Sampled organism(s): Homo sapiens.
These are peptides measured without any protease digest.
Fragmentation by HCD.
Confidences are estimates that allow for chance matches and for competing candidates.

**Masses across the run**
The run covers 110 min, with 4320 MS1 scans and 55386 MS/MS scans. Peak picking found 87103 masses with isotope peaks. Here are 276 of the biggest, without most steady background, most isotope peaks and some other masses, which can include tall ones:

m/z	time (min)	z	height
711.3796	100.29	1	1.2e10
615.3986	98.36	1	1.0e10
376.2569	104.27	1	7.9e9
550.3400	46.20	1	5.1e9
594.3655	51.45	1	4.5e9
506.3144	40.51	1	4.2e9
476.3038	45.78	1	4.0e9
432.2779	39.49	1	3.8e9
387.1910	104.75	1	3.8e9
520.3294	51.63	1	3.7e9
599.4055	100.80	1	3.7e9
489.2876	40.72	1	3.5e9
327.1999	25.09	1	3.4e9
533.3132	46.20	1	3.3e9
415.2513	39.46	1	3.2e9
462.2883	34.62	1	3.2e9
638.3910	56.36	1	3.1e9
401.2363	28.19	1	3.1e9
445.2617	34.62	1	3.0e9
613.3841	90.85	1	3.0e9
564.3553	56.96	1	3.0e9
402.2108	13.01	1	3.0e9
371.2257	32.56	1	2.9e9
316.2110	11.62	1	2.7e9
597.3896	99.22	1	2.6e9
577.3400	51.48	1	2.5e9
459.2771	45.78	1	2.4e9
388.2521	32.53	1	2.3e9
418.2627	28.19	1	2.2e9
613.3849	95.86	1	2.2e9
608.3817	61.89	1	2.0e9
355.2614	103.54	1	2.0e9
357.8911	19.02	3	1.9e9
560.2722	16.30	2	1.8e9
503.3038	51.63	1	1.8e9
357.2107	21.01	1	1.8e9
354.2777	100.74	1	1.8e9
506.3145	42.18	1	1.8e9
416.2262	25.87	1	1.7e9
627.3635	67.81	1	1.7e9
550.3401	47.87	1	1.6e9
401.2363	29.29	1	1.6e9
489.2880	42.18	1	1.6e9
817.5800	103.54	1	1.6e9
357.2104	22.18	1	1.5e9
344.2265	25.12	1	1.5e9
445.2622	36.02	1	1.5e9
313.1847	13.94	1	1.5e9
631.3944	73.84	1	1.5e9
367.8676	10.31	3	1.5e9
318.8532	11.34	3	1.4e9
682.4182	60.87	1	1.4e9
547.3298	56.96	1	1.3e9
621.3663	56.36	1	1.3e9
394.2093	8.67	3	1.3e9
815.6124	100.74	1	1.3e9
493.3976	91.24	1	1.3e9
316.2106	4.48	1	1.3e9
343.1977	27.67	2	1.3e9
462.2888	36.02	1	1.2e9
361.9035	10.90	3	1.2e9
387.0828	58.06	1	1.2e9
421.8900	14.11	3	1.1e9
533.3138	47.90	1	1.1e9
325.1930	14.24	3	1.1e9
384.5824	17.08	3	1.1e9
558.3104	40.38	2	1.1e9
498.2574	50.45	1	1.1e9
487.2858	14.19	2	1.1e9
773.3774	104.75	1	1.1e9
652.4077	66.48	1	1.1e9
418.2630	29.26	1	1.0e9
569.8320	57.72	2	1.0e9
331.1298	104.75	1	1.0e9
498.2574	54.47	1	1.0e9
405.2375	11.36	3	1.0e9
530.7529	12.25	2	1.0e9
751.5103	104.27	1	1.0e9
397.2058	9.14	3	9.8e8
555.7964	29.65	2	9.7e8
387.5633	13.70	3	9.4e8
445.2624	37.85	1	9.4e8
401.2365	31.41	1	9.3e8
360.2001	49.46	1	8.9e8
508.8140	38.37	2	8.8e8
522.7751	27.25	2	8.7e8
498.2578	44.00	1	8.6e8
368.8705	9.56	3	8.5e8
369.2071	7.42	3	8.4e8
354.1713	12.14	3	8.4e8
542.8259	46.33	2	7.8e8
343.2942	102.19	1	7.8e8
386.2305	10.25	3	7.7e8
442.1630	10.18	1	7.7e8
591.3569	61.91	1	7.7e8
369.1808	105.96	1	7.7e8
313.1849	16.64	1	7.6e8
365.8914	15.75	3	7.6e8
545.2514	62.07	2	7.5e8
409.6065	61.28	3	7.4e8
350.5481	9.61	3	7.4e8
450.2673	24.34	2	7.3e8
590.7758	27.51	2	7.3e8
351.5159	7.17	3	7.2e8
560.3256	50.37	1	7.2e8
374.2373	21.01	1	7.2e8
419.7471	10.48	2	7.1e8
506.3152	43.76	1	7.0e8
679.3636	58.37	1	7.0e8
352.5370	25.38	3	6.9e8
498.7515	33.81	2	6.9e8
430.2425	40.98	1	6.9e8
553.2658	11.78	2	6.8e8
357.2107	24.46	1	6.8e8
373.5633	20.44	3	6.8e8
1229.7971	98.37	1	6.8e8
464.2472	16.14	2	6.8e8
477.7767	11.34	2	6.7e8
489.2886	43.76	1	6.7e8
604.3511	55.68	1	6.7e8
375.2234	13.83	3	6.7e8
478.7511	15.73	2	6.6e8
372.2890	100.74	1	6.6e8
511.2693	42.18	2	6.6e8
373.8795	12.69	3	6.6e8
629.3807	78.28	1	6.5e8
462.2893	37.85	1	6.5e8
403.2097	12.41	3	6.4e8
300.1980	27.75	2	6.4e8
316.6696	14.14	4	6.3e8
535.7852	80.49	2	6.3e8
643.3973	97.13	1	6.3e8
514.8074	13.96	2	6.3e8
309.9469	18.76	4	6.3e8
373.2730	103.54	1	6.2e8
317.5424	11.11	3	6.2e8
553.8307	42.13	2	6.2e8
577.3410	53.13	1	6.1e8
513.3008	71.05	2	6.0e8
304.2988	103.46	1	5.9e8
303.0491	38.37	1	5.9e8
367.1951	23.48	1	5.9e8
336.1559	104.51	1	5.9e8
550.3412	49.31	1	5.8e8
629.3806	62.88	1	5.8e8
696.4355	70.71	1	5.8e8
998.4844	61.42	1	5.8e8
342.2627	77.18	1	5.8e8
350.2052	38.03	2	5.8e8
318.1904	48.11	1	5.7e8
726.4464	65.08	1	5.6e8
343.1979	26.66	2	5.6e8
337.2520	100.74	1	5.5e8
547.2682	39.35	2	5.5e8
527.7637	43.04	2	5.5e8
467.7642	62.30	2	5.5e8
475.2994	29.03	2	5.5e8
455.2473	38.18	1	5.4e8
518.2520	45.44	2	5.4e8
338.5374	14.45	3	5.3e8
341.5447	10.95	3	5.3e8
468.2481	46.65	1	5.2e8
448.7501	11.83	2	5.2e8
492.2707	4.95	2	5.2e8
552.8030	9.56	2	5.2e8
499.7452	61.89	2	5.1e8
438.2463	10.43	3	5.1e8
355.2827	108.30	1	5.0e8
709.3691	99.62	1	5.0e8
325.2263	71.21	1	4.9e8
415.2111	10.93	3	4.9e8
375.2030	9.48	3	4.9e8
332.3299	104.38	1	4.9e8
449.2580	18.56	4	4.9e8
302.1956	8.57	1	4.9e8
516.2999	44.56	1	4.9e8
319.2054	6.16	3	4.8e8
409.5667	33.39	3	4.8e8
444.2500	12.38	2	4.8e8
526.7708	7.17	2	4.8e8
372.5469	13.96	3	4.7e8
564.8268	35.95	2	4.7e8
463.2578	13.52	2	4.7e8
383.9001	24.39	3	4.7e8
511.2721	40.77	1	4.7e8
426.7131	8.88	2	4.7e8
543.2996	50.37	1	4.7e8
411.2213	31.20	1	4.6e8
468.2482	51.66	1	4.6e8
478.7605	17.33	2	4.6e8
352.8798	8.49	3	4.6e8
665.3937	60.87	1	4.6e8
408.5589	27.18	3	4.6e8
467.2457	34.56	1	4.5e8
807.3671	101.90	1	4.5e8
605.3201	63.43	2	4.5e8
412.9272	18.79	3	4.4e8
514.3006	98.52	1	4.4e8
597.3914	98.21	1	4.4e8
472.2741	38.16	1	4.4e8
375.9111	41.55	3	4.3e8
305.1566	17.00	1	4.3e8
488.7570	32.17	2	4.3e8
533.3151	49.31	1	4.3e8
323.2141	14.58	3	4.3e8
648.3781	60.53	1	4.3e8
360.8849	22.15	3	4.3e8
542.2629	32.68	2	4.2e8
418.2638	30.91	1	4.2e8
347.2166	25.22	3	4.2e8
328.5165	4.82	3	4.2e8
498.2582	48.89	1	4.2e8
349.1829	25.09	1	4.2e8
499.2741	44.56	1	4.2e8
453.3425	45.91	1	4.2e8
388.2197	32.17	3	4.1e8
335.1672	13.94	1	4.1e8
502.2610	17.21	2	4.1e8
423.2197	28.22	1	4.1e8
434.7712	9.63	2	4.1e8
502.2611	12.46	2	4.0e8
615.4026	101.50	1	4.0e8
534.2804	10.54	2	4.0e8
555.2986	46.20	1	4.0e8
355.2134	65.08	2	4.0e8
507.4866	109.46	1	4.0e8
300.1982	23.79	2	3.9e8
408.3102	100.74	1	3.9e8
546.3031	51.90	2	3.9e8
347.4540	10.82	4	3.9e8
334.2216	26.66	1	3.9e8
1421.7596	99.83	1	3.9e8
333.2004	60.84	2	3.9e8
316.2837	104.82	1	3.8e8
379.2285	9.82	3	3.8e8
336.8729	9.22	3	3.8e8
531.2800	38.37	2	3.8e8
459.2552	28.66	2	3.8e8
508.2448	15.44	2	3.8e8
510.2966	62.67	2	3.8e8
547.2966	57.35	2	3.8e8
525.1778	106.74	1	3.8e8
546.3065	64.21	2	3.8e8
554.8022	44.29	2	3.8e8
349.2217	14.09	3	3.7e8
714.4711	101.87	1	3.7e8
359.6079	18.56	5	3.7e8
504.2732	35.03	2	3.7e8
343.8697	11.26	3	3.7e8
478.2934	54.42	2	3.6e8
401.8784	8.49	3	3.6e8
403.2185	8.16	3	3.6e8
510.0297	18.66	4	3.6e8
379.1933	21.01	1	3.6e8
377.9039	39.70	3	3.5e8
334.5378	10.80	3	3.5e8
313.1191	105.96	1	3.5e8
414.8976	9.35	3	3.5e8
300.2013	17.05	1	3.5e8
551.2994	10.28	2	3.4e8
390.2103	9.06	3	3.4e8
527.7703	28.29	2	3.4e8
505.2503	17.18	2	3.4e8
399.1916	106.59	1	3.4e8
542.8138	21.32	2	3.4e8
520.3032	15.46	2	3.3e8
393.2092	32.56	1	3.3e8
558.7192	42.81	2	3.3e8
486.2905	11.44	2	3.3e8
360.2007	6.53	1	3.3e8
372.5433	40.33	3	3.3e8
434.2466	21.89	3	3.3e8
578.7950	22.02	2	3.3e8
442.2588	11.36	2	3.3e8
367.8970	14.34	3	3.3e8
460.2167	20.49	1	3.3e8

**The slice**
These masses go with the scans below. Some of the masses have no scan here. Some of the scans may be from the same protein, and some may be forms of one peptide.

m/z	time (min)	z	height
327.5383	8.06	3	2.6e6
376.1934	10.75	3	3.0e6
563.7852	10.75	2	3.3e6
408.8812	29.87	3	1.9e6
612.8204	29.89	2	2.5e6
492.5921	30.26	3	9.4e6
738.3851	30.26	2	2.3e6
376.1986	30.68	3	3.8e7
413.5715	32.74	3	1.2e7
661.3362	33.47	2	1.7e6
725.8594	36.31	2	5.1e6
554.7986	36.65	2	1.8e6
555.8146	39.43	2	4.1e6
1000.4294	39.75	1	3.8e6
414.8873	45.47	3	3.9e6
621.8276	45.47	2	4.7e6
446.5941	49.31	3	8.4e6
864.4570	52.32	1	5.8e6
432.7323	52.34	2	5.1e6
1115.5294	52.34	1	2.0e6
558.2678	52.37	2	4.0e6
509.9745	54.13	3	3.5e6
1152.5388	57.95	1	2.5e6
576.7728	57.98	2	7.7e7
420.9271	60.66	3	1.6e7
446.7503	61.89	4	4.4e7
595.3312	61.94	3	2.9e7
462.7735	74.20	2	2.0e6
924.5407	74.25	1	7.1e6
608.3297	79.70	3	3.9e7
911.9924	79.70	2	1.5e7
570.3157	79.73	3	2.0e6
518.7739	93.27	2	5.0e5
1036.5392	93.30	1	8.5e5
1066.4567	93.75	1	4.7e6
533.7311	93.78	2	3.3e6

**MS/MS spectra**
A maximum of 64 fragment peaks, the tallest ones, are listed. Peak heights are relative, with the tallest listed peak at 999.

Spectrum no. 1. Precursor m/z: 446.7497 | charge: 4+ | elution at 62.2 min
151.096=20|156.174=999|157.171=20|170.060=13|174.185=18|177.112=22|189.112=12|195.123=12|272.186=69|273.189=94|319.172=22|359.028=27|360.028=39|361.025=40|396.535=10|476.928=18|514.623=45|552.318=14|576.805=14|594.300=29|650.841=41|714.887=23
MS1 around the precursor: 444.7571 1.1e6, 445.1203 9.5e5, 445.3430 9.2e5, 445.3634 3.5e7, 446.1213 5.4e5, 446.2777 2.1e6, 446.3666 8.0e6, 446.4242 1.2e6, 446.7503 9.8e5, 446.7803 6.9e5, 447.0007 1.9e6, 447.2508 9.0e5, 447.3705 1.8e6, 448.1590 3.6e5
Fragment assignments:
* 319.17 = y(3)
* 594.30 = y(10)++
* 396.54 = y(10)+++
* 650.84 = y(11)++
* 714.89 = y(12)++
* 476.93 = y(12)+++
* 514.62 = y(13)+++
* 552.32 = y(14)+++
Candidates, best first:
1. (ac)-SILKIHAREIFDSRG, fairly high
Protein: Alpha-enolase (ENO1, P06733)

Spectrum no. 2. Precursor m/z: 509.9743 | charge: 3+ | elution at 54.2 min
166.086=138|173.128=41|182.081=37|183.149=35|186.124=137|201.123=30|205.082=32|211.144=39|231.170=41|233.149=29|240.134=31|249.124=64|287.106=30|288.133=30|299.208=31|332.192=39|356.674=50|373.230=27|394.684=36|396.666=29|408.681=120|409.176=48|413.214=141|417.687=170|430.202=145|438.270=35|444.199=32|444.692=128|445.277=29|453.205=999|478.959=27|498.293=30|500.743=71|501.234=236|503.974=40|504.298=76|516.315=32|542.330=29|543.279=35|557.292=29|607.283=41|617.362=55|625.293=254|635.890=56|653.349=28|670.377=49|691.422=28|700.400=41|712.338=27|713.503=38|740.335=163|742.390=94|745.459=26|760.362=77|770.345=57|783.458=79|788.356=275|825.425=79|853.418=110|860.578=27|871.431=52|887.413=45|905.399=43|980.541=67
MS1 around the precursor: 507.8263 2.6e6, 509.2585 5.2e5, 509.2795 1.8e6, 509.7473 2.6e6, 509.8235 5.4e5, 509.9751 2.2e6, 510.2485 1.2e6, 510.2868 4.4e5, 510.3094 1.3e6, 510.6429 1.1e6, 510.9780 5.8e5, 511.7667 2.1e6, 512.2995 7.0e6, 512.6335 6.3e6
Fragment assignments:
* 332.19 = y(4)
* 445.28 = y(5)
* 516.32 = y(6)
* 617.36 = y(7)
* 745.46 = y(8)
* 373.23 = y(8)++
* 635.89 = y(13)++
* 557.29 = b(5)
* 670.38 = b(6)
* 783.46 = b(7)
* 542.33 = b(10)++
* 691.42 = b(13)++
* 240.13 = b(2)-H2O
* 653.35 = b(6)-NH3
* 498.29 = b(9)-NH3++
* 503.97 = prec-H2O+++
* 504.30 = prec-NH3+++
Candidates, best first:
1. KEGLELLKTAIGKAG, fairly high
Protein: Alpha-enolase (ENO1, P06733)

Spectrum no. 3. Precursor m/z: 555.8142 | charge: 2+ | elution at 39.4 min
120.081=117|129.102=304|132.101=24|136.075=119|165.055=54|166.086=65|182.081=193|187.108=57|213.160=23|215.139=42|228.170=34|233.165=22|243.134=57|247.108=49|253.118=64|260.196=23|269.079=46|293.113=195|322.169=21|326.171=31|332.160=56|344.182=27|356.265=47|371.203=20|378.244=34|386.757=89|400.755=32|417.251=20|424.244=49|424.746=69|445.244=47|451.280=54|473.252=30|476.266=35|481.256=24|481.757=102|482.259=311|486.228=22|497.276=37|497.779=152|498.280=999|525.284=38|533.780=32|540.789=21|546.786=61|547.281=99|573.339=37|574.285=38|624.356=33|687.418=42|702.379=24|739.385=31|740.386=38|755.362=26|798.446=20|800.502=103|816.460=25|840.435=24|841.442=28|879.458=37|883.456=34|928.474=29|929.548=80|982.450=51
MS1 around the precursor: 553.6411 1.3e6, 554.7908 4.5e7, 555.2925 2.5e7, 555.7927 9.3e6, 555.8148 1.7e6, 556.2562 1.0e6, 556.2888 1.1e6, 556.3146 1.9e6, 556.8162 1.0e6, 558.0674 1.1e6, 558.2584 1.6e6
Fragment assignments:
* 182.08 = y(1)
* 755.36 = y(6)
* 883.46 = y(7)
* 228.17 = b(2)
* 356.27 = b(3)
* 687.42 = b(6)
* 800.50 = b(7)
* 400.76 = b(7)++
* 929.55 = b(8)
* 293.11 = y(2)-H2O
* 332.16 = internal PSF
* 445.24 = internal PSFL
* 574.29 = internal PSFLE
* 120.08 = immonium F
* 136.08 = immonium Y
Candidates, best first:
1. KVKPSFLEY, high
Protein: Membrane-bound glycerophospholipid O-acyltransferase 1 (MBOAT1, Q6ZNC8)

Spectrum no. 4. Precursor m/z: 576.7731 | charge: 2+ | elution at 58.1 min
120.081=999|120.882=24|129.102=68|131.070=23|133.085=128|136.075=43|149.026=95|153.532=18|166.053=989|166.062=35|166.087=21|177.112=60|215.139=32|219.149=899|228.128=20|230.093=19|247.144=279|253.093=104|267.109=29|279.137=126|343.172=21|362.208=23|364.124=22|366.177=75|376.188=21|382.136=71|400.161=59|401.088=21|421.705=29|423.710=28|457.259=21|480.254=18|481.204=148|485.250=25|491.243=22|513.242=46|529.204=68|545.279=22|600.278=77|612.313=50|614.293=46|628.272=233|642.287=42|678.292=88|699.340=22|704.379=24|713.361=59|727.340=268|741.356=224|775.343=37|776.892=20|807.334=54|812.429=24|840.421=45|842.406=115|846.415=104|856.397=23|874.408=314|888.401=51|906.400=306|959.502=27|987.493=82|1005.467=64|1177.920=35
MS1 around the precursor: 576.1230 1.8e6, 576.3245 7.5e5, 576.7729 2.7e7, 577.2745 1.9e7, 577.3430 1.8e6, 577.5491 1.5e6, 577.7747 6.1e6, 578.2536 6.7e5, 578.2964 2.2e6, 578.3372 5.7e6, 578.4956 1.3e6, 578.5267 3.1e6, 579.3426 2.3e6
Fragment assignments:
* 166.05 = y(1)
* 279.14 = y(2)
* 678.29 = y(5)
* 807.33 = y(6)
* 906.40 = y(7)
* 1005.47 = y(8)
* 247.14 = b(2)
* 612.31 = b(5)
* 727.34 = b(6)
* 874.41 = b(7)
* 987.49 = b(8)
* 215.14 = y(2)-CH4SO
* 362.21 = y(3)-CH4SO
* 614.29 = y(5)-CH4SO
* 842.41 = y(7)-CH4SO
* 856.40 = b(7)-H2O
* 219.15 = a(2)
* 699.34 = a(6)
* 846.42 = a(7)
* 959.50 = a(8)
* 253.09 = internal HD
* 267.11 = internal EH
* 364.12 = internal EHD-H2O
* 366.18 = internal VEH
* 376.19 = internal DFI
* 382.14 = internal EHD
* 400.16 = internal HDF
* 481.20 = internal VEHD
* 513.24 = internal HDFI
* 529.20 = internal EHDF
* 120.08 = immonium F
Candidates, best first:
1. FVVEHDFIM(ox), high
Protein: ATP-binding cassette sub-family E member 1 (ABCE1, P61221)

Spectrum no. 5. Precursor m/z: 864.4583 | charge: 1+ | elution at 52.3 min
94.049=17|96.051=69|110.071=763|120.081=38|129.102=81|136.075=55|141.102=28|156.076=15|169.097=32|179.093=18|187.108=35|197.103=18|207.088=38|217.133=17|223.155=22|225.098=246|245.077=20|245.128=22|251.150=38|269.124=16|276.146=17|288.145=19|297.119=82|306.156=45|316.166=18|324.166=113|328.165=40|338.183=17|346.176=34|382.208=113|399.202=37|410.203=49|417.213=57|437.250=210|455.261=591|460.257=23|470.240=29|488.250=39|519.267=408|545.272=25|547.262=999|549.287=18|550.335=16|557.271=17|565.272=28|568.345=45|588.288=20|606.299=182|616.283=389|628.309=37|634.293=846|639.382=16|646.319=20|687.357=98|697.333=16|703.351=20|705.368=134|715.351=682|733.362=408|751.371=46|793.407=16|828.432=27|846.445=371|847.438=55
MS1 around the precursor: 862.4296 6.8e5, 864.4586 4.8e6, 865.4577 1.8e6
Fragment assignments:
* 455.26 = y(4)
* 568.35 = y(5)
* 639.38 = y(6)
* 297.12 = b(3)
* 410.20 = b(4)
* 547.26 = b(5)
* 634.29 = b(6)
* 733.36 = b(7)
* 437.25 = y(4)-H2O
* 550.34 = y(5)-H2O
* 616.28 = b(6)-H2O
* 715.35 = b(7)-H2O
* 269.12 = a(3)
* 382.21 = a(4)
* 519.27 = a(5)
* 606.30 = a(6)
* 705.37 = a(7)
* 846.45 = prec-H2O
* 847.44 = prec-NH3
* 169.10 = internal SV-H2O
* 187.11 = internal SV
* 197.10 = internal HS-CO
* 207.09 = internal HS-H2O
* 223.16 = internal IH-CO
* 225.10 = internal HS
* 251.15 = internal IH
* 306.16 = internal HSV-H2O
* 324.17 = internal HSV
* 338.18 = internal IHS
* 110.07 = immonium H
Candidates, best first:
1. (pyro)-QNAIHSVL, high
Protein: Sterile alpha motif domain-containing protein 9-like (SAMD9L, Q8IVG5)

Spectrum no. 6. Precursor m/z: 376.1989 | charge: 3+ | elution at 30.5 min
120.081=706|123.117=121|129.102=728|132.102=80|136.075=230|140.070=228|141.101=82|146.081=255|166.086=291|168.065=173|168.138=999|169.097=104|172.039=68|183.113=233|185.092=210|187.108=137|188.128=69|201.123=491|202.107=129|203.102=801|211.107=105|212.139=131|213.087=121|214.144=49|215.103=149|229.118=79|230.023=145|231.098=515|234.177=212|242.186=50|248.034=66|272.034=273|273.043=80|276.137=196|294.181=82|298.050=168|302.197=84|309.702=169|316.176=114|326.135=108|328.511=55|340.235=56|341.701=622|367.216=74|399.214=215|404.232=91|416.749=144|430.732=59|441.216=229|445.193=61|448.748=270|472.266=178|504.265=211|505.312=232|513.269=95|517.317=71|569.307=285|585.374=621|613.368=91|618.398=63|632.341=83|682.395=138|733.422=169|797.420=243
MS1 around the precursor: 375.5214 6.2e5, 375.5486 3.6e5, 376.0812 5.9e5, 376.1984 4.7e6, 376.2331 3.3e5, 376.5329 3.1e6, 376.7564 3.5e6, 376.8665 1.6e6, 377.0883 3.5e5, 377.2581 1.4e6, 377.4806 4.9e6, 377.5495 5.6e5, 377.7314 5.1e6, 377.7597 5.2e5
Fragment assignments:
* 166.09 = y(1)
* 294.18 = y(2)
* 441.22 = y(3)
* 569.31 = y(4)
* 682.40 = y(5)
* 341.70 = y(5)++
* 797.42 = y(6)
* 399.21 = y(6)++
* 448.75 = y(7)++
* 513.27 = y(8)++
* 231.10 = b(2)
* 445.19 = b(4)
* 505.31 = y(4)-CH4SO
* 618.40 = y(5)-CH4SO
* 309.70 = y(5)-CH4SO++
* 733.42 = y(6)-CH4SO
* 367.22 = y(6)-CH4SO++
* 416.75 = y(7)-CH4SO++
* 504.27 = y(8)-H2O++
* 213.09 = b(2)-H2O
* 203.10 = a(2)
* 404.23 = internal KM(ox)K
* 517.32 = internal IKM(ox)K
* 120.08 = immonium F
Candidates, best first:
1. TEVDIKM(ox)KF, high
Protein: Sterile alpha motif domain-containing protein 9-like (SAMD9L, Q8IVG5)

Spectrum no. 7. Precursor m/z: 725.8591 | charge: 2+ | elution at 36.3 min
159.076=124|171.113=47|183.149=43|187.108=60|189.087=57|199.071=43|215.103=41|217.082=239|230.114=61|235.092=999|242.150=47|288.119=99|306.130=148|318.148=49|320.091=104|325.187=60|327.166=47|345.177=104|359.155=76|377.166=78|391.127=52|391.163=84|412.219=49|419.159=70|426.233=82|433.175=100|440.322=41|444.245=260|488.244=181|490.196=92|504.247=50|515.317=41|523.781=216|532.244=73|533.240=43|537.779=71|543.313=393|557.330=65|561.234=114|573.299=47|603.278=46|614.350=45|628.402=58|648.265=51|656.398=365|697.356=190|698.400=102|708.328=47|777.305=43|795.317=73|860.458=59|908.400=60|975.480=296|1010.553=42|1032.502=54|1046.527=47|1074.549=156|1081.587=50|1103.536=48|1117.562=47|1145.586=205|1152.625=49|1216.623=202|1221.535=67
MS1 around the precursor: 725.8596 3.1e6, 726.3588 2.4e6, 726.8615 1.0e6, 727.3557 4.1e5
Fragment assignments:
* 235.09 = y(2)
* 306.13 = y(3)
* 377.17 = y(4)
* 795.32 = y(8)
* 908.40 = y(9)
* 217.08 = b(2)
* 345.18 = b(3)
* 444.25 = b(4)
* 543.31 = b(5)
* 656.40 = b(6)
* 860.46 = b(8)
* 975.48 = b(9)
* 488.24 = b(9)++
* 1074.55 = b(10)
* 537.78 = b(10)++
* 1145.59 = b(11)
* 573.30 = b(11)++
* 1216.62 = b(12)
* 288.12 = y(3)-H2O
* 359.16 = y(4)-H2O
* 777.31 = y(8)-H2O
* 199.07 = b(2)-H2O
* 327.17 = b(3)-H2O
* 426.23 = b(4)-H2O
* 1010.55 = b(10)-CH4SO
* 1081.59 = b(11)-CH4SO
* 1152.63 = b(12)-CH4SO
* 189.09 = a(2)
* 515.32 = a(5)
* 628.40 = a(6)
* 159.08 = internal AS
* 171.11 = internal IG
* 187.11 = internal DV-CO
* 215.10 = internal DV
* 230.11 = internal AAS
* 242.15 = internal VAA
* 318.15 = internal IGM(ox)
* 320.09 = internal GM(ox)D
* 419.16 = internal GM(ox)DV
* 433.18 = internal IGM(ox)D
* 440.32 = internal KVVI
Candidates, best first:
1. TDKVVIGM(ox)DVAASE, high
Protein: Alpha-enolase (ENO1, P06733)

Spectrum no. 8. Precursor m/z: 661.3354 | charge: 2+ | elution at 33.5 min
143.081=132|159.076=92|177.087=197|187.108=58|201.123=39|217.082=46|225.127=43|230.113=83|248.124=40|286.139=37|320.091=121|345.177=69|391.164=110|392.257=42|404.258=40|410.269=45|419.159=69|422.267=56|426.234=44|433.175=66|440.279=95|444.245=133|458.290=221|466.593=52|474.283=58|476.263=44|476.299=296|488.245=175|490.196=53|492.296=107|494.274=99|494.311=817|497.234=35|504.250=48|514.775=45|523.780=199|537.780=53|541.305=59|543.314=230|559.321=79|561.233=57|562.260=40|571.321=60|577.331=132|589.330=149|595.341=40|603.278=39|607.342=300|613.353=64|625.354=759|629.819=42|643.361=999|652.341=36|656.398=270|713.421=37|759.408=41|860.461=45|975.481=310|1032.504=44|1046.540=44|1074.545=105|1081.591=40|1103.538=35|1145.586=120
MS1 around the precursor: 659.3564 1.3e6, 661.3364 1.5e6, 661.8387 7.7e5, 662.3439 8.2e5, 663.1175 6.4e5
Compared with scan 7, the neutral mass is about 129.05 Da lighter. Shared peaks include scan 7's b(5), b(6), b(8), b(9), b(9)++, b(10), b(10)++ and b(11). Shifted by that mass: that scan's y(3) to 177.09 (y(2) here), y(4) to 248.12 (y(3) here).
Fragment assignments:
* 177.09 = y(2)
* 248.12 = y(3)
* 217.08 = b(2)
* 345.18 = b(3)
* 444.25 = b(4)
* 543.31 = b(5)
* 656.40 = b(6)
* 713.42 = b(7)
* 860.46 = b(8)
* 975.48 = b(9)
* 488.25 = b(9)++
* 1074.55 = b(10)
* 537.78 = b(10)++
* 1145.59 = b(11)
* 159.08 = y(2)-H2O
* 230.11 = y(3)-H2O
* 426.23 = b(4)-H2O
* 1081.59 = b(11)-CH4SO
* 286.14 = internal DVA
* 320.09 = internal GM(ox)D
* 419.16 = internal GM(ox)DV
* 433.18 = internal IGM(ox)D
Candidates, best first:
1. TDKVVIGM(ox)DVAAS, high
Protein: Alpha-enolase (ENO1, P06733)

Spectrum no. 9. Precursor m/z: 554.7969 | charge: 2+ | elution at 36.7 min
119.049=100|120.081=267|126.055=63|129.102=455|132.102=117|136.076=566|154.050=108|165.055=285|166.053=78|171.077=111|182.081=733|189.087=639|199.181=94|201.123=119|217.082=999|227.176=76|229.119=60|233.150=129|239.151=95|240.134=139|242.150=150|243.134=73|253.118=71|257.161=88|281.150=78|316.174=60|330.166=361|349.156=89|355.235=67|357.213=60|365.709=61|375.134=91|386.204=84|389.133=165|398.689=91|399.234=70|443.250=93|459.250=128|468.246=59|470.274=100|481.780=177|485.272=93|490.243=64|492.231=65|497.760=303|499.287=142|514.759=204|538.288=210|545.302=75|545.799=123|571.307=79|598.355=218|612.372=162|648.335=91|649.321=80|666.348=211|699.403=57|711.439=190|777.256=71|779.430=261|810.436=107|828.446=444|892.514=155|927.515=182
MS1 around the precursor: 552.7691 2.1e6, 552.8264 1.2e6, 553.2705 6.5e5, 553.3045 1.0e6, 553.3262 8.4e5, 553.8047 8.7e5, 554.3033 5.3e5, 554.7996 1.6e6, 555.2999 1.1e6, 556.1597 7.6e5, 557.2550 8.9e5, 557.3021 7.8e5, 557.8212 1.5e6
Fragment assignments:
* 182.08 = y(1)
* 281.15 = y(2)
* 538.29 = y(4)
* 666.35 = y(5)
* 779.43 = y(6)
* 892.51 = y(7)
* 217.08 = b(2)
* 330.17 = b(3)
* 443.25 = b(4)
* 571.31 = b(5)
* 699.40 = b(6)
* 828.45 = b(7)
* 927.52 = b(8)
* 648.34 = y(5)-H2O
* 649.32 = y(5)-NH3
* 810.44 = b(7)-H2O
* 189.09 = a(2)
* 199.18 = internal IL-CO
* 201.12 = internal EV-CO
* 227.18 = internal IL
* 229.12 = internal EV
* 242.15 = internal LQ
* 243.13 = internal EI
* 257.16 = internal QK
* 355.24 = internal ILQ
* 357.21 = internal KEV
* 386.20 = internal QKE
* 485.27 = internal QKEV
* 499.29 = internal LQKE
* 136.08 = immonium Y
Candidates, best first:
1. SEILQKEVY, high
Protein: Vacuolar protein sorting-associated protein 45 (VPS45, Q9NRW7)

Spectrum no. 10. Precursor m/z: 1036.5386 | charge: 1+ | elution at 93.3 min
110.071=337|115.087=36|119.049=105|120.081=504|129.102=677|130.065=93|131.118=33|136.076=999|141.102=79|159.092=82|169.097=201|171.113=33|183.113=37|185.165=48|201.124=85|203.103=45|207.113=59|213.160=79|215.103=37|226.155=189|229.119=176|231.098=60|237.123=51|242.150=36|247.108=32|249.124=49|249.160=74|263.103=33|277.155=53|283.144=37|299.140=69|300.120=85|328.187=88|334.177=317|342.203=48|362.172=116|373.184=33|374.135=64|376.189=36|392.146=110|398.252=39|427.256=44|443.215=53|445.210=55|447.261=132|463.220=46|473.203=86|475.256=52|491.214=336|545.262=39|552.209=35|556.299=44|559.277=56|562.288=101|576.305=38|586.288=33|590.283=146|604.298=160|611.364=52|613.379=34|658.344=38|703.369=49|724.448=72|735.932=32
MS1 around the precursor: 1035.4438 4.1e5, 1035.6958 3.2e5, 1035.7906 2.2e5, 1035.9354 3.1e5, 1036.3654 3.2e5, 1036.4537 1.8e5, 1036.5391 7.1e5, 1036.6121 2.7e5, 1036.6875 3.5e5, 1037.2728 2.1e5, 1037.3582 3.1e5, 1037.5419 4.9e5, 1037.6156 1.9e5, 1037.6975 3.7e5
Fragment assignments:
* 237.12 = y(2)
* 334.18 = y(3)
* 447.26 = y(4)
* 229.12 = b(2)
* 376.19 = b(3)
* 491.21 = b(4)
* 590.28 = b(5)
* 703.37 = b(6)
* 473.20 = b(4)-H2O
* 201.12 = a(2)
* 463.22 = a(4)
* 562.29 = a(5)
* 328.19 = internal DVL
* 362.17 = internal FDV
* 374.14 = internal EFD-H2O
* 392.15 = internal EFD
* 475.26 = internal FDVL
* 120.08 = immonium F
Candidates, best first:
1. VEFDVLPAF, fairly high
Protein: 2'-5'-oligoadenylate synthase 1 (OAS1, P00973)

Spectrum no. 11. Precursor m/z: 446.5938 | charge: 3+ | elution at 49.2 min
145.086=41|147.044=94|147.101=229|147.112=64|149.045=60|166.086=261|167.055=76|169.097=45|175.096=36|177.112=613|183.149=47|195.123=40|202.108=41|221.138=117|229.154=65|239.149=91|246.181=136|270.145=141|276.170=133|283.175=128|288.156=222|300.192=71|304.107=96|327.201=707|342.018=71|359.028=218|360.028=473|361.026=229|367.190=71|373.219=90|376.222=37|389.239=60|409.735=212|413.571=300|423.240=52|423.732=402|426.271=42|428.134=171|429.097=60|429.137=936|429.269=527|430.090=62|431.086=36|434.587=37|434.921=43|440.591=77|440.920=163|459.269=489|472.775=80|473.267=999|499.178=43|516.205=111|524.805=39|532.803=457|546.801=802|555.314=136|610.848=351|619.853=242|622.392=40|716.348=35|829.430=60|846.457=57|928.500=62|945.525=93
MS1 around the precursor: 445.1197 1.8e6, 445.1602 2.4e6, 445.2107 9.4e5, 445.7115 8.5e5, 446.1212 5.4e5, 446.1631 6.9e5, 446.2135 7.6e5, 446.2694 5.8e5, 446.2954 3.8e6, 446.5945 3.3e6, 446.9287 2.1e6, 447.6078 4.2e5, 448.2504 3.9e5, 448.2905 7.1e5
Fragment assignments:
* 246.18 = y(2)
* 288.16 = b(4)++
* 367.19 = b(6)++
* 846.46 = b(7)
* 423.73 = b(7)++
* 945.53 = b(8)
* 473.27 = b(8)++
* 546.80 = b(9)++
* 610.85 = b(10)++
* 229.15 = y(2)-NH3
* 376.22 = y(3)-NH3
* 716.35 = b(6)-NH3
* 829.43 = b(7)-NH3
* 928.50 = b(8)-NH3
* 440.59 = prec-H2O+++
* 440.92 = prec-NH3+++
* 300.19 = internal SLV
Candidates, best first:
1. RFRDASLVFKV, high
Protein: ATP-binding cassette sub-family E member 1 (ABCE1, P61221)

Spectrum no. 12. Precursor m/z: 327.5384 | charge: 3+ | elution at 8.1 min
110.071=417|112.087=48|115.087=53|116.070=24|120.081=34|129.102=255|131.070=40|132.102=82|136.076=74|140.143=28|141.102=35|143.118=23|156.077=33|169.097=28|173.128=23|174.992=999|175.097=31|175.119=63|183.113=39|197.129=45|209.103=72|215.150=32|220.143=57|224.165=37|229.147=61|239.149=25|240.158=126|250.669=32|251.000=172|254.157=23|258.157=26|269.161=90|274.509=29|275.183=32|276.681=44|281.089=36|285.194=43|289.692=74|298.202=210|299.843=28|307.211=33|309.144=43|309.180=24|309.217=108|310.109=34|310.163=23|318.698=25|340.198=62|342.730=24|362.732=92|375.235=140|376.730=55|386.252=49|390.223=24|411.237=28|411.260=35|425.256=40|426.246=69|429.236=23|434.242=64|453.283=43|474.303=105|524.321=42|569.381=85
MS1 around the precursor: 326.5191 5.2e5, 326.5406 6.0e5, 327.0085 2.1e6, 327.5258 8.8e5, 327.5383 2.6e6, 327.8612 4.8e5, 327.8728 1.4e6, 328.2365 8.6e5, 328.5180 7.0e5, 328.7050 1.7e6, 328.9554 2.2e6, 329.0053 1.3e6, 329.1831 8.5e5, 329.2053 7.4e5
Fragment assignments:
* 132.10 = y(1)
* 269.16 = y(2)
* 340.20 = y(3)
* 453.28 = y(4)
* 524.32 = y(5)
* 258.16 = b(2)
* 386.25 = b(3)
* 229.15 = b(4)++
* 425.26 = b(8)++
* 220.14 = b(4)-H2O++
* 110.07 = immonium H
* 112.09 = immonium R-NH3
Candidates, best first:
1. RTKAAIAHL, high
Protein: Transmembrane and coiled-coil domains protein 1 (TMCC1, O94876)

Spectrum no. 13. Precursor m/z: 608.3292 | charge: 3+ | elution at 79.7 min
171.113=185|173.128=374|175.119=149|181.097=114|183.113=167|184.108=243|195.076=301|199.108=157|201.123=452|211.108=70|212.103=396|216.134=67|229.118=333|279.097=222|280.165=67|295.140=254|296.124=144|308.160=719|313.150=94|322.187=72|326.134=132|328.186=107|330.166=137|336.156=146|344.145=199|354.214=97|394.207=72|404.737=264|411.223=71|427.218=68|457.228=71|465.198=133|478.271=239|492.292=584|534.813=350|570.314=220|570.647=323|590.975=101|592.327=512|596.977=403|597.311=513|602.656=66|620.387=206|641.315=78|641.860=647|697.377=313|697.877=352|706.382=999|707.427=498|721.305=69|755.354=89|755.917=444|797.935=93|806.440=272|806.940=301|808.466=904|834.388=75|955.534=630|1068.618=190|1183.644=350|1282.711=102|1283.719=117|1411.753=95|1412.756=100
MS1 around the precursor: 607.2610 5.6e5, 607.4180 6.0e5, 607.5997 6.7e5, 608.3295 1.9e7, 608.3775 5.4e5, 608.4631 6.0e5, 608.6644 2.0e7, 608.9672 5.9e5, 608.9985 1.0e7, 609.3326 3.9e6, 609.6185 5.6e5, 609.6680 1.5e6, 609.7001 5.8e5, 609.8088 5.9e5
Fragment assignments:
* 175.12 = y(1)
* 322.19 = y(2)
* 492.29 = y(4)
* 620.39 = y(5)
* 354.21 = y(6)++
* 808.47 = y(7)
* 404.74 = y(7)++
* 955.53 = y(8)
* 478.27 = y(8)++
* 1068.62 = y(9)
* 534.81 = y(9)++
* 1183.64 = y(10)
* 592.33 = y(10)++
* 1282.71 = y(11)
* 641.86 = y(11)++
* 1411.75 = y(12)
* 706.38 = y(12)++
* 755.92 = y(13)++
* 806.44 = y(14)++
* 570.31 = y(15)+++
* 212.10 = b(2)
* 313.15 = b(3)
* 755.35 = b(7)
* 697.38 = y(12)-H2O++
* 195.08 = b(2)-NH3
* 295.14 = b(3)-H2O
* 296.12 = b(3)-NH3
* 394.21 = b(4)-H2O
* 184.11 = a(2)
* 602.66 = prec-NH3+++
* 171.11 = internal GL
* 173.13 = internal TV-CO
* 181.10 = internal PT-H2O
* 183.11 = internal TV-H2O
* 199.11 = internal PT
* 201.12 = internal TV
* 211.11 = internal VE-H2O
* 216.13 = internal SK
* 229.12 = internal VE
* 326.13 = internal EVD-H2O
* 328.19 = internal VEV
* 330.17 = internal TVE
* 336.16 = internal FTS
* 344.15 = internal EVD
* 427.22 = internal PTVE
* 457.23 = internal EVDL
* 641.32 = internal PTVEVD
* 570.65 = y(15)+++ isotope
* 697.88 = y(12)-H2O++ isotope
* 806.94 = y(14)++ isotope
* 1283.72 = y(11) isotope
* 1412.76 = y(12) isotope
Candidates, best first:
1. NPTVEVDLFTSKGLFR, high
Protein: Alpha-enolase (ENO1, P06733)

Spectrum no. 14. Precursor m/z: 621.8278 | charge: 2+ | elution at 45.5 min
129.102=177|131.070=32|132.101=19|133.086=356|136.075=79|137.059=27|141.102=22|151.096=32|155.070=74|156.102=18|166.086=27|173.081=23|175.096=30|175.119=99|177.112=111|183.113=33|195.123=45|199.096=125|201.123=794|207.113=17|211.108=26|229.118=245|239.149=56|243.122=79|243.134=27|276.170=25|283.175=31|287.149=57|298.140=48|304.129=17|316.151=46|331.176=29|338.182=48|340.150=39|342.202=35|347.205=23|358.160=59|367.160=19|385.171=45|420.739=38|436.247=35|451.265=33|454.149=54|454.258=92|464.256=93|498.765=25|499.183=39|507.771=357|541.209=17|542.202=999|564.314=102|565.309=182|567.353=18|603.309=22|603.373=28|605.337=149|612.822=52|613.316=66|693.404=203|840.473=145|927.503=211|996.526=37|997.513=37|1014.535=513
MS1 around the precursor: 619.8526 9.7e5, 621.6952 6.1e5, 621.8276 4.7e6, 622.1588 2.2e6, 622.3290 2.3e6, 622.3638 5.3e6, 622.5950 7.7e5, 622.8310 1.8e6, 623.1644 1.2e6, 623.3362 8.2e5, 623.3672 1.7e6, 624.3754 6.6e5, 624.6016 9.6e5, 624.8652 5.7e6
Fragment assignments:
* 175.12 = y(1)
* 338.18 = y(2)
* 451.27 = y(3)
* 565.31 = y(4)
* 693.40 = y(5)
* 347.21 = y(5)++
* 840.47 = y(6)
* 420.74 = y(6)++
* 927.50 = y(7)
* 464.26 = y(7)++
* 1014.54 = y(8)
* 507.77 = y(8)++
* 564.31 = y(9)++
* 229.12 = b(2)
* 316.15 = b(3)
* 996.53 = y(8)-H2O
* 997.51 = y(8)-NH3
* 498.77 = y(8)-H2O++
* 211.11 = b(2)-H2O
* 298.14 = b(3)-H2O
* 385.17 = b(4)-H2O
* 201.12 = a(2)
* 612.82 = prec-H2O++
* 613.32 = prec-NH3++
* 276.17 = internal FK
* 136.08 = immonium Y
Candidates, best first:
1. DISSFKNIYR, high
Protein: DCN1-like protein 5 (DCUN1D5, Q9BTE7)

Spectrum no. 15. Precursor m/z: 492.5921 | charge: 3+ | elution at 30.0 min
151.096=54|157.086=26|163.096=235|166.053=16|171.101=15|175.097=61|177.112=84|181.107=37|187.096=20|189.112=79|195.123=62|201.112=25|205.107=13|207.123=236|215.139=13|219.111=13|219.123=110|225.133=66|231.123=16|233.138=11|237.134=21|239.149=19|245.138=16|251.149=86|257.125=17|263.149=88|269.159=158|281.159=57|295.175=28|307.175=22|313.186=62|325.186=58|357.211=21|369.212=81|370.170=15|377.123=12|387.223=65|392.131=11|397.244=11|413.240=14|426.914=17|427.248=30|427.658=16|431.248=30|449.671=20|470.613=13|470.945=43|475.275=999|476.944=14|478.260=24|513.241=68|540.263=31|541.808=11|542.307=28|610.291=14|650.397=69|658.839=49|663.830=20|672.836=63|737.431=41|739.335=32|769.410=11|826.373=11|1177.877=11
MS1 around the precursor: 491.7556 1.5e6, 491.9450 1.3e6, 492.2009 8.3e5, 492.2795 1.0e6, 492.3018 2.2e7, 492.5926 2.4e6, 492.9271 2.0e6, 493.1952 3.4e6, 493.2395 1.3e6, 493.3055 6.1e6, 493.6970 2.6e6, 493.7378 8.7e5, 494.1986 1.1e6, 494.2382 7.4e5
Fragment assignments:
* 397.24 = y(4)
* 650.40 = y(6)
* 737.43 = y(7)
* 369.21 = y(7)++
* 171.10 = b(3)++
* 513.24 = b(5)
* 257.13 = b(5)++
* 610.29 = b(6)
* 739.34 = b(7)
* 370.17 = b(7)++
* 826.37 = b(8)
* 540.26 = b(10)++
* 672.84 = b(13)++
* 663.83 = b(13)-H2O++
Candidates, best first:
1. SPRGDPESPRPPAL, fairly high
Protein: HCLS1-associated protein X-1 (HAX1, O00165)

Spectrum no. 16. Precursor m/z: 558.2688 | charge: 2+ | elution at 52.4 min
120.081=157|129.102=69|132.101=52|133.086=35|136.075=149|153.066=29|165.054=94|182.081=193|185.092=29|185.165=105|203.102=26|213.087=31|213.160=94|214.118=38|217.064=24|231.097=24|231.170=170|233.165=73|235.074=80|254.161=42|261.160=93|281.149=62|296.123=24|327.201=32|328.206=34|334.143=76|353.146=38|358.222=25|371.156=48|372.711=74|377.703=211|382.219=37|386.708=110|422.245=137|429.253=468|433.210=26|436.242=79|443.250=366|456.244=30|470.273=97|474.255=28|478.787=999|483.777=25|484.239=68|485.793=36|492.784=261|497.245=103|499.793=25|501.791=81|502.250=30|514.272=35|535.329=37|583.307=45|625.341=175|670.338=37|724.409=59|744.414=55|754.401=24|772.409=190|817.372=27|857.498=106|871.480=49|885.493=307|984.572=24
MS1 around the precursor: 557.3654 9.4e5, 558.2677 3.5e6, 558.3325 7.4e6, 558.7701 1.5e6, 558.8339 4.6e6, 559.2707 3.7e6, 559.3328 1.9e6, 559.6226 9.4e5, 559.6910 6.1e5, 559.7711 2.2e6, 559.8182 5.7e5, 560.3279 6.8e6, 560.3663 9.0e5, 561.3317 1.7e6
Fragment assignments:
* 182.08 = y(1)
* 281.15 = y(2)
* 231.10 = b(2)
* 502.25 = b(5)
* 213.09 = b(2)-H2O
* 371.16 = b(4)-H2O
* 484.24 = b(5)-H2O
* 583.31 = b(6)-H2O
* 670.34 = b(7)-H2O
* 817.37 = b(8)-H2O
* 203.10 = a(2)
* 474.26 = a(5)
* 136.08 = immonium Y
Candidates, best first:
1. ETTGIVSM(ox)VY, fairly high
Protein: Vacuolar protein sorting-associated protein 45 (VPS45, Q9NRW7)

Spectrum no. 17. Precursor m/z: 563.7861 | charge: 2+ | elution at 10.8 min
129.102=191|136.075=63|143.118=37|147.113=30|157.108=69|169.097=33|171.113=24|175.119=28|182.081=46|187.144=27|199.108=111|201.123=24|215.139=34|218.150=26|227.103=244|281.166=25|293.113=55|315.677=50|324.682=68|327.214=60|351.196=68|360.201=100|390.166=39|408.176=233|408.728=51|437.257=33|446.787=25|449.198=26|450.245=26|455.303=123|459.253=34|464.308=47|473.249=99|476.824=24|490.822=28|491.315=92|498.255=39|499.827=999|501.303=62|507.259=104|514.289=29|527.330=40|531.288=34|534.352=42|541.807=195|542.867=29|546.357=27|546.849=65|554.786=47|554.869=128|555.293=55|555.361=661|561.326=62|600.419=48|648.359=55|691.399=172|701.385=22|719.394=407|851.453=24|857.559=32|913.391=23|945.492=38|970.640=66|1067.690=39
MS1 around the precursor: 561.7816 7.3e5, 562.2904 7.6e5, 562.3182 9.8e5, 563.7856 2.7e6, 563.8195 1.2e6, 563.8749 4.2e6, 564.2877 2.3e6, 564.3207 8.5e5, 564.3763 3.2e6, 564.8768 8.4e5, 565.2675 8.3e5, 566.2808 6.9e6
Fragment assignments:
* 182.08 = y(1)
* 408.18 = y(3)
* 171.11 = b(2)
* 327.21 = b(3)
* 561.33 = b(5)
* 281.17 = b(5)++
* 648.36 = b(6)
* 324.68 = b(6)++
* 719.39 = b(7)
* 360.20 = b(7)++
* 408.73 = b(8)++
* 945.49 = b(9)
* 473.25 = b(9)++
* 293.11 = y(2)-H2O
* 390.17 = y(3)-H2O
* 315.68 = b(6)-H2O++
* 701.39 = b(7)-H2O
* 351.20 = b(7)-H2O++
* 143.12 = a(2)
* 691.40 = a(7)
* 554.79 = prec-H2O++
* 136.08 = immonium Y
Candidates, best first:
1. AVRPHSAPEY, high
Protein: Zinc phosphodiesterase ELAC protein 2 (ELAC2, Q9BQ52)

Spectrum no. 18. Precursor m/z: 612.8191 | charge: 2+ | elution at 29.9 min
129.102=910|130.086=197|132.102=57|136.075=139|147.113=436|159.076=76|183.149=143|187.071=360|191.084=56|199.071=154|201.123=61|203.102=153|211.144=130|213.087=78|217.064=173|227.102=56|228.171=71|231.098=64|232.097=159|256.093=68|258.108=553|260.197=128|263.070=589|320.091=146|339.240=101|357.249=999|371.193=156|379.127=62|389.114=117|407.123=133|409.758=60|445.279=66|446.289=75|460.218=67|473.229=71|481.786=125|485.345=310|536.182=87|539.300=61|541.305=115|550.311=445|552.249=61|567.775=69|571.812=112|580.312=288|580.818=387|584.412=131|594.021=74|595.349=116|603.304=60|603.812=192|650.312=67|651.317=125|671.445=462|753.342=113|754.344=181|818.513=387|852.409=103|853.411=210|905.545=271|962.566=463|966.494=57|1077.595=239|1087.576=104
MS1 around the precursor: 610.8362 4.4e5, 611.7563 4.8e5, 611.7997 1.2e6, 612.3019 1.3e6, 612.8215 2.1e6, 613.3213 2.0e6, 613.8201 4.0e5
Fragment assignments:
* 147.11 = y(1)
* 260.20 = y(2)
* 357.25 = y(3)
* 485.35 = y(4)
* 584.41 = y(5)
* 671.45 = y(6)
* 818.51 = y(7)
* 409.76 = y(7)++
* 905.55 = y(8)
* 962.57 = y(9)
* 481.79 = y(9)++
* 1077.60 = y(10)
* 539.30 = y(10)++
* 263.07 = b(2)
* 320.09 = b(3)
* 407.12 = b(4)
* 129.10 = y(1)-H2O
* 130.09 = y(1)-NH3
* 339.24 = y(3)-H2O
* 199.07 = b(2)-CH4SO
* 256.09 = b(3)-CH4SO
* 389.11 = b(4)-H2O
* 536.18 = b(5)-H2O
* 379.13 = a(4)
* 580.82 = prec-CH4SO++
* 603.81 = prec-H2O++
* 183.15 = internal PL-CO
* 211.14 = internal PL
* 228.17 = internal VK
Candidates, best first:
1. M(ox)DGSFSVKPLK, high
Protein: E3 ubiquitin-protein ligase MGRN1 (MGRN1, O60291)

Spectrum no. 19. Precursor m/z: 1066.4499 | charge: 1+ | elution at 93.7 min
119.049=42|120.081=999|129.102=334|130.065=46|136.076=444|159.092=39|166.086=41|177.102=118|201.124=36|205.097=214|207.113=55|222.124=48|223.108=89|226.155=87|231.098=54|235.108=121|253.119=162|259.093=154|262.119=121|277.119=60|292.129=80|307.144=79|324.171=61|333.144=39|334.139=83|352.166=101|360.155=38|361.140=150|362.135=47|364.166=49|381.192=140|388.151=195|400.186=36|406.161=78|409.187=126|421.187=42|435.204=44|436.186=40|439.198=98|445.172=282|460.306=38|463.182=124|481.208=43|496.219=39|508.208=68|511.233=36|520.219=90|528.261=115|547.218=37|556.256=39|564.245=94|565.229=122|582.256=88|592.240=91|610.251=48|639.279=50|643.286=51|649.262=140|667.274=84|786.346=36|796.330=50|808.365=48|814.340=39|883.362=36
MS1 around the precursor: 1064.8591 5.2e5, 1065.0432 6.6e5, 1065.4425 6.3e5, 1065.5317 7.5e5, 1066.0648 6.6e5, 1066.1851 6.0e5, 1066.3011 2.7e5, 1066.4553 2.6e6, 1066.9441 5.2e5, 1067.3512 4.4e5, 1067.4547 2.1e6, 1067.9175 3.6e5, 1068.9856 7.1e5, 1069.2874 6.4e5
Fragment assignments:
* 166.09 = y(1)
* 253.12 = y(2)
* 400.19 = y(3)
* 808.37 = y(7)
* 259.09 = b(2)
* 406.16 = b(3)
* 463.18 = b(4)
* 610.25 = b(5)
* 667.27 = b(6)
* 814.34 = b(7)
* 235.11 = y(2)-H2O
* 439.20 = y(4)-H2O
* 643.29 = y(6)-H2O
* 445.17 = b(4)-H2O
* 592.24 = b(5)-H2O
* 649.26 = b(6)-H2O
* 796.33 = b(7)-H2O
* 883.36 = b(8)-H2O
* 231.10 = a(2)
* 582.26 = a(5)
* 639.28 = a(6)
* 786.35 = a(7)
* 262.12 = internal GFG
* 292.13 = internal GFS
* 334.14 = internal EFG
* 352.17 = internal FGF
* 409.19 = internal FGFG
* 481.21 = internal EFGF
* 120.08 = immonium F
Candidates, best first:
1. EEFGFGFSF, high
Protein: HCLS1-associated protein X-1 (HAX1, O00165)

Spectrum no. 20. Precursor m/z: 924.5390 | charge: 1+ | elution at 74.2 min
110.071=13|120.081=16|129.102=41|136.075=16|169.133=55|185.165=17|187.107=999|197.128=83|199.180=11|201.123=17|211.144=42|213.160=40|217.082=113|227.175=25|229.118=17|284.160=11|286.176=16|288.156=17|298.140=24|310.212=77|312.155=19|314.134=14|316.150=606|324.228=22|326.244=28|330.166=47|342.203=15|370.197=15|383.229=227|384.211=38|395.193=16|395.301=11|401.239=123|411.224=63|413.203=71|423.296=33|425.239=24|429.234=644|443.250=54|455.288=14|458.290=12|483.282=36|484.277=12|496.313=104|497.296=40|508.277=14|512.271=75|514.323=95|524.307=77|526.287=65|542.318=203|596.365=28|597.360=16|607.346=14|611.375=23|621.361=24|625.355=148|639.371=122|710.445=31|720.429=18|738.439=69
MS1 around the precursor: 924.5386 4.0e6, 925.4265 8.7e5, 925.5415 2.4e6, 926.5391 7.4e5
Fragment assignments:
* 187.11 = y(2)
* 286.18 = y(3)
* 383.23 = y(4)
* 496.31 = y(5)
* 217.08 = b(2)
* 316.15 = b(3)
* 429.23 = b(4)
* 542.32 = b(5)
* 639.37 = b(6)
* 738.44 = b(7)
* 411.22 = b(4)-H2O
* 524.31 = b(5)-H2O
* 621.36 = b(6)-H2O
* 720.43 = b(7)-H2O
* 288.16 = a(3)
* 401.24 = a(4)
* 514.32 = a(5)
* 611.38 = a(6)
* 710.45 = a(7)
* 169.13 = internal PV-CO
* 185.17 = internal VI-CO
* 197.13 = internal PV
* 199.18 = internal IL-CO
* 201.12 = internal EV-CO
* 211.14 = internal LP
* 213.16 = internal VI
* 227.18 = internal IL
* 229.12 = internal EV
* 310.21 = internal LPV
* 324.23 = internal ILP
* 326.24 = internal VIL
* 342.20 = internal EVI
* 423.30 = internal VILP
* 455.29 = internal EVIL
Candidates, best first:
1. SEVILPVPA, fairly high
Protein: Alpha-enolase (ENO1, P06733)

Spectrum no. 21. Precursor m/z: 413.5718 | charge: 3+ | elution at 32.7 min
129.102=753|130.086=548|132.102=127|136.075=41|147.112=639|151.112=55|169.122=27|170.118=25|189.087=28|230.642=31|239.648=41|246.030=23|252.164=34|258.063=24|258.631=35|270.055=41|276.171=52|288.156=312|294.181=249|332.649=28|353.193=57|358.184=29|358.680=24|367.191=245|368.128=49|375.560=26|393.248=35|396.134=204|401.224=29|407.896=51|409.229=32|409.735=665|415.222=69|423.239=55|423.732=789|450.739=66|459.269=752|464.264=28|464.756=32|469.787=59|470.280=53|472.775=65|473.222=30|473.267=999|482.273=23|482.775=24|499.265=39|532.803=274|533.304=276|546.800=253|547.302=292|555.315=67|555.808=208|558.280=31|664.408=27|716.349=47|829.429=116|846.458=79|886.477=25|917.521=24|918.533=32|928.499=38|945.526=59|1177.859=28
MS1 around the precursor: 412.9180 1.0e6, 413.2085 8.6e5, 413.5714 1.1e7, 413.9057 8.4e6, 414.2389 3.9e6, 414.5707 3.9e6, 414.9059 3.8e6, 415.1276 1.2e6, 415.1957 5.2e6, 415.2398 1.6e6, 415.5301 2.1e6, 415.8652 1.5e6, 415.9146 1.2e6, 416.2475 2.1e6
Relative to scan 11, this peptide measures about 99.07 Da lighter. Shared peaks include that scan's b(4)++, b(6)++, b(7), b(7)++, b(8), b(8)++ and b(9)++. Shifted by that mass: scan 11's y(2) to 147.11 (y(1) here).
Fragment assignments:
* 147.11 = y(1)
* 294.18 = y(2)
* 393.25 = y(3)
* 664.41 = y(6)
* 230.64 = b(3)++
* 288.16 = b(4)++
* 367.19 = b(6)++
* 846.46 = b(7)
* 423.73 = b(7)++
* 945.53 = b(8)
* 473.27 = b(8)++
* 546.80 = b(9)++
* 129.10 = y(1)-H2O
* 130.09 = y(1)-NH3
* 276.17 = y(2)-H2O
* 917.52 = y(8)-H2O
* 558.28 = b(4)-NH3
* 716.35 = b(6)-NH3
* 358.18 = b(6)-H2O++
* 358.68 = b(6)-NH3++
* 829.43 = b(7)-NH3
* 415.22 = b(7)-NH3++
* 928.50 = b(8)-NH3
* 464.26 = b(8)-H2O++
* 464.76 = b(8)-NH3++
* 407.90 = prec-NH3+++
* 547.30 = b(9)++ isotope
Candidates, best first:
1. RFRDASLVFK, high
Protein: ATP-binding cassette sub-family E member 1 (ABCE1, P61221)

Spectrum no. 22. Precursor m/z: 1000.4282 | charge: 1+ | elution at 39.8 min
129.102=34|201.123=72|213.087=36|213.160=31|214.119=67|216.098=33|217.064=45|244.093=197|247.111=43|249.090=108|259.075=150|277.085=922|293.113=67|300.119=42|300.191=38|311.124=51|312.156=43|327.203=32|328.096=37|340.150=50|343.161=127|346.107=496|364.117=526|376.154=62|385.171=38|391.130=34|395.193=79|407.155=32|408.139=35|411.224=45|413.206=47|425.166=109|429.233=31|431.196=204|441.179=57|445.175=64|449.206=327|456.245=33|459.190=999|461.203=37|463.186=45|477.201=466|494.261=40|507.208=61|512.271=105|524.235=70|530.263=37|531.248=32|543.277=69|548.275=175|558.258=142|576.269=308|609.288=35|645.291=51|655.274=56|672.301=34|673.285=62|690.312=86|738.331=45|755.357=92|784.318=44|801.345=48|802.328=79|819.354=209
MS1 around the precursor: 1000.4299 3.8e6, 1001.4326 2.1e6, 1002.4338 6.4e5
Fragment assignments:
* 311.12 = y(2)
* 425.17 = y(3)
* 524.24 = y(4)
* 277.09 = b(2)
* 364.12 = b(3)
* 477.20 = b(4)
* 576.27 = b(5)
* 690.31 = b(6)
* 819.35 = b(7)
* 293.11 = y(2)-H2O
* 407.16 = y(3)-H2O
* 507.21 = y(4)-NH3
* 213.09 = b(2)-CH4SO
* 300.12 = b(3)-CH4SO
* 413.21 = b(4)-CH4SO
* 459.19 = b(4)-H2O
* 512.27 = b(5)-CH4SO
* 558.26 = b(5)-H2O
* 672.30 = b(6)-H2O
* 673.29 = b(6)-NH3
* 755.36 = b(7)-CH4SO
* 801.35 = b(7)-H2O
* 802.33 = b(7)-NH3
* 249.09 = a(2)
* 449.21 = a(4)
* 548.28 = a(5)
* 201.12 = internal SI
* 213.16 = internal IV
* 214.12 = internal VN
* 216.10 = internal NE-CO
* 244.09 = internal NE
* 300.19 = internal SIV
* 327.20 = internal IVN
* 343.16 = internal VNE
* 429.23 = internal ESIV
* 456.25 = internal IVNE
Candidates, best first:
1. M(ox)ESIVNEY, high
Protein: Sterile alpha motif domain-containing protein 9-like (SAMD9L, Q8IVG5)

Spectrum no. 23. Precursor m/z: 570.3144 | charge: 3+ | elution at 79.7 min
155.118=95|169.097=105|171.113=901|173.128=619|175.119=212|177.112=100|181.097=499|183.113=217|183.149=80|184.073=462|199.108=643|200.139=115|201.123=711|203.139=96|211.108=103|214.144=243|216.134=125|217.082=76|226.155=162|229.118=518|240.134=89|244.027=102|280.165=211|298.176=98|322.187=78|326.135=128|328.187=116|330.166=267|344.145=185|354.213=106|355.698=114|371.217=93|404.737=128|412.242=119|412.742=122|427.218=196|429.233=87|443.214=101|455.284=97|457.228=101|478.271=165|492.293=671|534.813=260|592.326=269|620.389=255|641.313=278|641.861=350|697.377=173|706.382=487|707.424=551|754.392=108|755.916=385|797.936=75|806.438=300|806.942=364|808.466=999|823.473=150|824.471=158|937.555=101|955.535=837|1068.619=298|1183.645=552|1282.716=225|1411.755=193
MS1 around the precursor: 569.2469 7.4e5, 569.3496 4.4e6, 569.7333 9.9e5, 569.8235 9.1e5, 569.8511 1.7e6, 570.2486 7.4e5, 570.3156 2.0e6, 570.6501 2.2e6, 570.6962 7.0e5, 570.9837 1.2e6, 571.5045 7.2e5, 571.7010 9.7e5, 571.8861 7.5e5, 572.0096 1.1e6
Compared with scan 13, this peptide measures about 114.04 Da lighter. The peaks in common include scan 13's y(10), y(10)++, y(11), y(11)++, y(12), y(12)++, y(13)++ and y(14)++. Shifted by that mass: scan 13's b(3) to 199.11 (b(2) here), b(7) to 641.31 (b(6) here).
Fragment assignments:
* 175.12 = y(1)
* 322.19 = y(2)
* 492.29 = y(4)
* 620.39 = y(5)
* 707.42 = y(6)
* 354.21 = y(6)++
* 808.47 = y(7)
* 404.74 = y(7)++
* 955.54 = y(8)
* 478.27 = y(8)++
* 1068.62 = y(9)
* 534.81 = y(9)++
* 1183.65 = y(10)
* 592.33 = y(10)++
* 1282.72 = y(11)
* 641.86 = y(11)++
* 1411.76 = y(12)
* 706.38 = y(12)++
* 755.92 = y(13)++
* 806.44 = y(14)++
* 199.11 = b(2)
* 298.18 = b(3)
* 427.22 = b(4)
* 641.31 = b(6)
* 754.39 = b(7)
* 697.38 = y(12)-H2O++
* 181.10 = b(2)-H2O
* 280.17 = b(3)-H2O
* 171.11 = a(2)
* 173.13 = internal TV-CO
* 183.11 = internal TV-H2O
* 201.12 = internal TV
* 211.11 = internal VE-H2O
* 216.13 = internal SK
* 229.12 = internal VE
* 326.14 = internal EVD-H2O
* 328.19 = internal VEV
* 330.17 = internal TVE
* 344.15 = internal EVD
* 429.23 = internal TVEV
* 443.21 = internal VEVD
* 457.23 = internal EVDL
* 806.94 = y(14)++ isotope
Candidates, best first:
1. PTVEVDLFTSKGLFR, high
Protein: Alpha-enolase (ENO1, P06733)

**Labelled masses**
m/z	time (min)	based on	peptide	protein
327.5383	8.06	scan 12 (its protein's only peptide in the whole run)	RTKAAIAHL	TMCC1 (rests on one peptide)
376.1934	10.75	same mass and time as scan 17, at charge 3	AVRPHSAPEY	ELAC2
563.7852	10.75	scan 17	AVRPHSAPEY	ELAC2
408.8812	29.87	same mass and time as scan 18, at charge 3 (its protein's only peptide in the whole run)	M(ox)DGSFSVKPLK	MGRN1 (rests on one peptide)
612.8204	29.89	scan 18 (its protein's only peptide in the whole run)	M(ox)DGSFSVKPLK	MGRN1 (rests on one peptide)
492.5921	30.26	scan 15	SPRGDPESPRPPAL	HAX1
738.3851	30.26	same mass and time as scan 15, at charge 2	SPRGDPESPRPPAL	HAX1
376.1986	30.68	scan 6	TEVDIKM(ox)KF	SAMD9L
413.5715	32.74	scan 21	RFRDASLVFK	ABCE1
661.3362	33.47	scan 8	TDKVVIGM(ox)DVAAS	ENO1
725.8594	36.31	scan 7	TDKVVIGM(ox)DVAASE	ENO1
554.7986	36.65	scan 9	SEILQKEVY	VPS45
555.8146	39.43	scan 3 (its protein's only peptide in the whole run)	KVKPSFLEY	MBOAT1 (rests on one peptide)
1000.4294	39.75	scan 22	M(ox)ESIVNEY	SAMD9L
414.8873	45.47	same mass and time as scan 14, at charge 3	DISSFKNIYR	DCUN1D5
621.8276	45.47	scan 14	DISSFKNIYR	DCUN1D5
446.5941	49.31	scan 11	RFRDASLVFKV	ABCE1
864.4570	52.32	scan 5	(pyro)-QNAIHSVL	SAMD9L
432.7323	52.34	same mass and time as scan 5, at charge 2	(pyro)-QNAIHSVL	SAMD9L
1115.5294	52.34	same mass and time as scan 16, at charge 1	ETTGIVSM(ox)VY	VPS45
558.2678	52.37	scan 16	ETTGIVSM(ox)VY	VPS45
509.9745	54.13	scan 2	KEGLELLKTAIGKAG	ENO1
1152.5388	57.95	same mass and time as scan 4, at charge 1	FVVEHDFIM(ox)	ABCE1
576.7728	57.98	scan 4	FVVEHDFIM(ox)	ABCE1
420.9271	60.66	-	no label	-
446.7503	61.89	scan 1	(ac)-SILKIHAREIFDSRG	ENO1
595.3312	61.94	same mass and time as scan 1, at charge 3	(ac)-SILKIHAREIFDSRG	ENO1
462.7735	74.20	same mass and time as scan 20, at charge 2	SEVILPVPA	ENO1
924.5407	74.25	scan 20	SEVILPVPA	ENO1
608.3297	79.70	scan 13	NPTVEVDLFTSKGLFR	ENO1
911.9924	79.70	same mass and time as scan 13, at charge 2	NPTVEVDLFTSKGLFR	ENO1
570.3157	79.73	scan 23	PTVEVDLFTSKGLFR	ENO1
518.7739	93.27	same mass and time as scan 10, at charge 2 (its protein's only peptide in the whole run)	VEFDVLPAF	OAS1 (rests on one peptide)
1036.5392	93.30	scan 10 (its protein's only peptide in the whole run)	VEFDVLPAF	OAS1 (rests on one peptide)
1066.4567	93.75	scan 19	EEFGFGFSF	HAX1
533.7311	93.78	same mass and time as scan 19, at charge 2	EEFGFGFSF	HAX1

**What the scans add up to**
- Scans 1, 2, 7, 8, 13, 20 and 23: 7 peptides of Alpha-enolase (ENO1, P06733). These scans cover residues 2-32, 141-149, 221-235 and 237-250 of its 434 residues.
- Scans 4, 11 and 21: 3 peptides of ATP-binding cassette sub-family E member 1 (ABCE1, P61221). These scans cover residues 323-333 and 516-524 of its 599 residues.
- Scans 5, 6 and 22: 3 peptides of Sterile alpha motif domain-containing protein 9-like (SAMD9L, Q8IVG5). These scans cover residues 209-217, 815-822 and 1357-1364 of its 1584 residues.
- Scans 9 and 16: 2 peptides of Vacuolar protein sorting-associated protein 45 (VPS45, Q9NRW7). These scans cover residues 30-39 and 42-50 of its 570 residues.
- Scans 15 and 19: 2 peptides of HCLS1-associated protein X-1 (HAX1, O00165). These scans cover residues 59-67 and 248-261 of its 279 residues.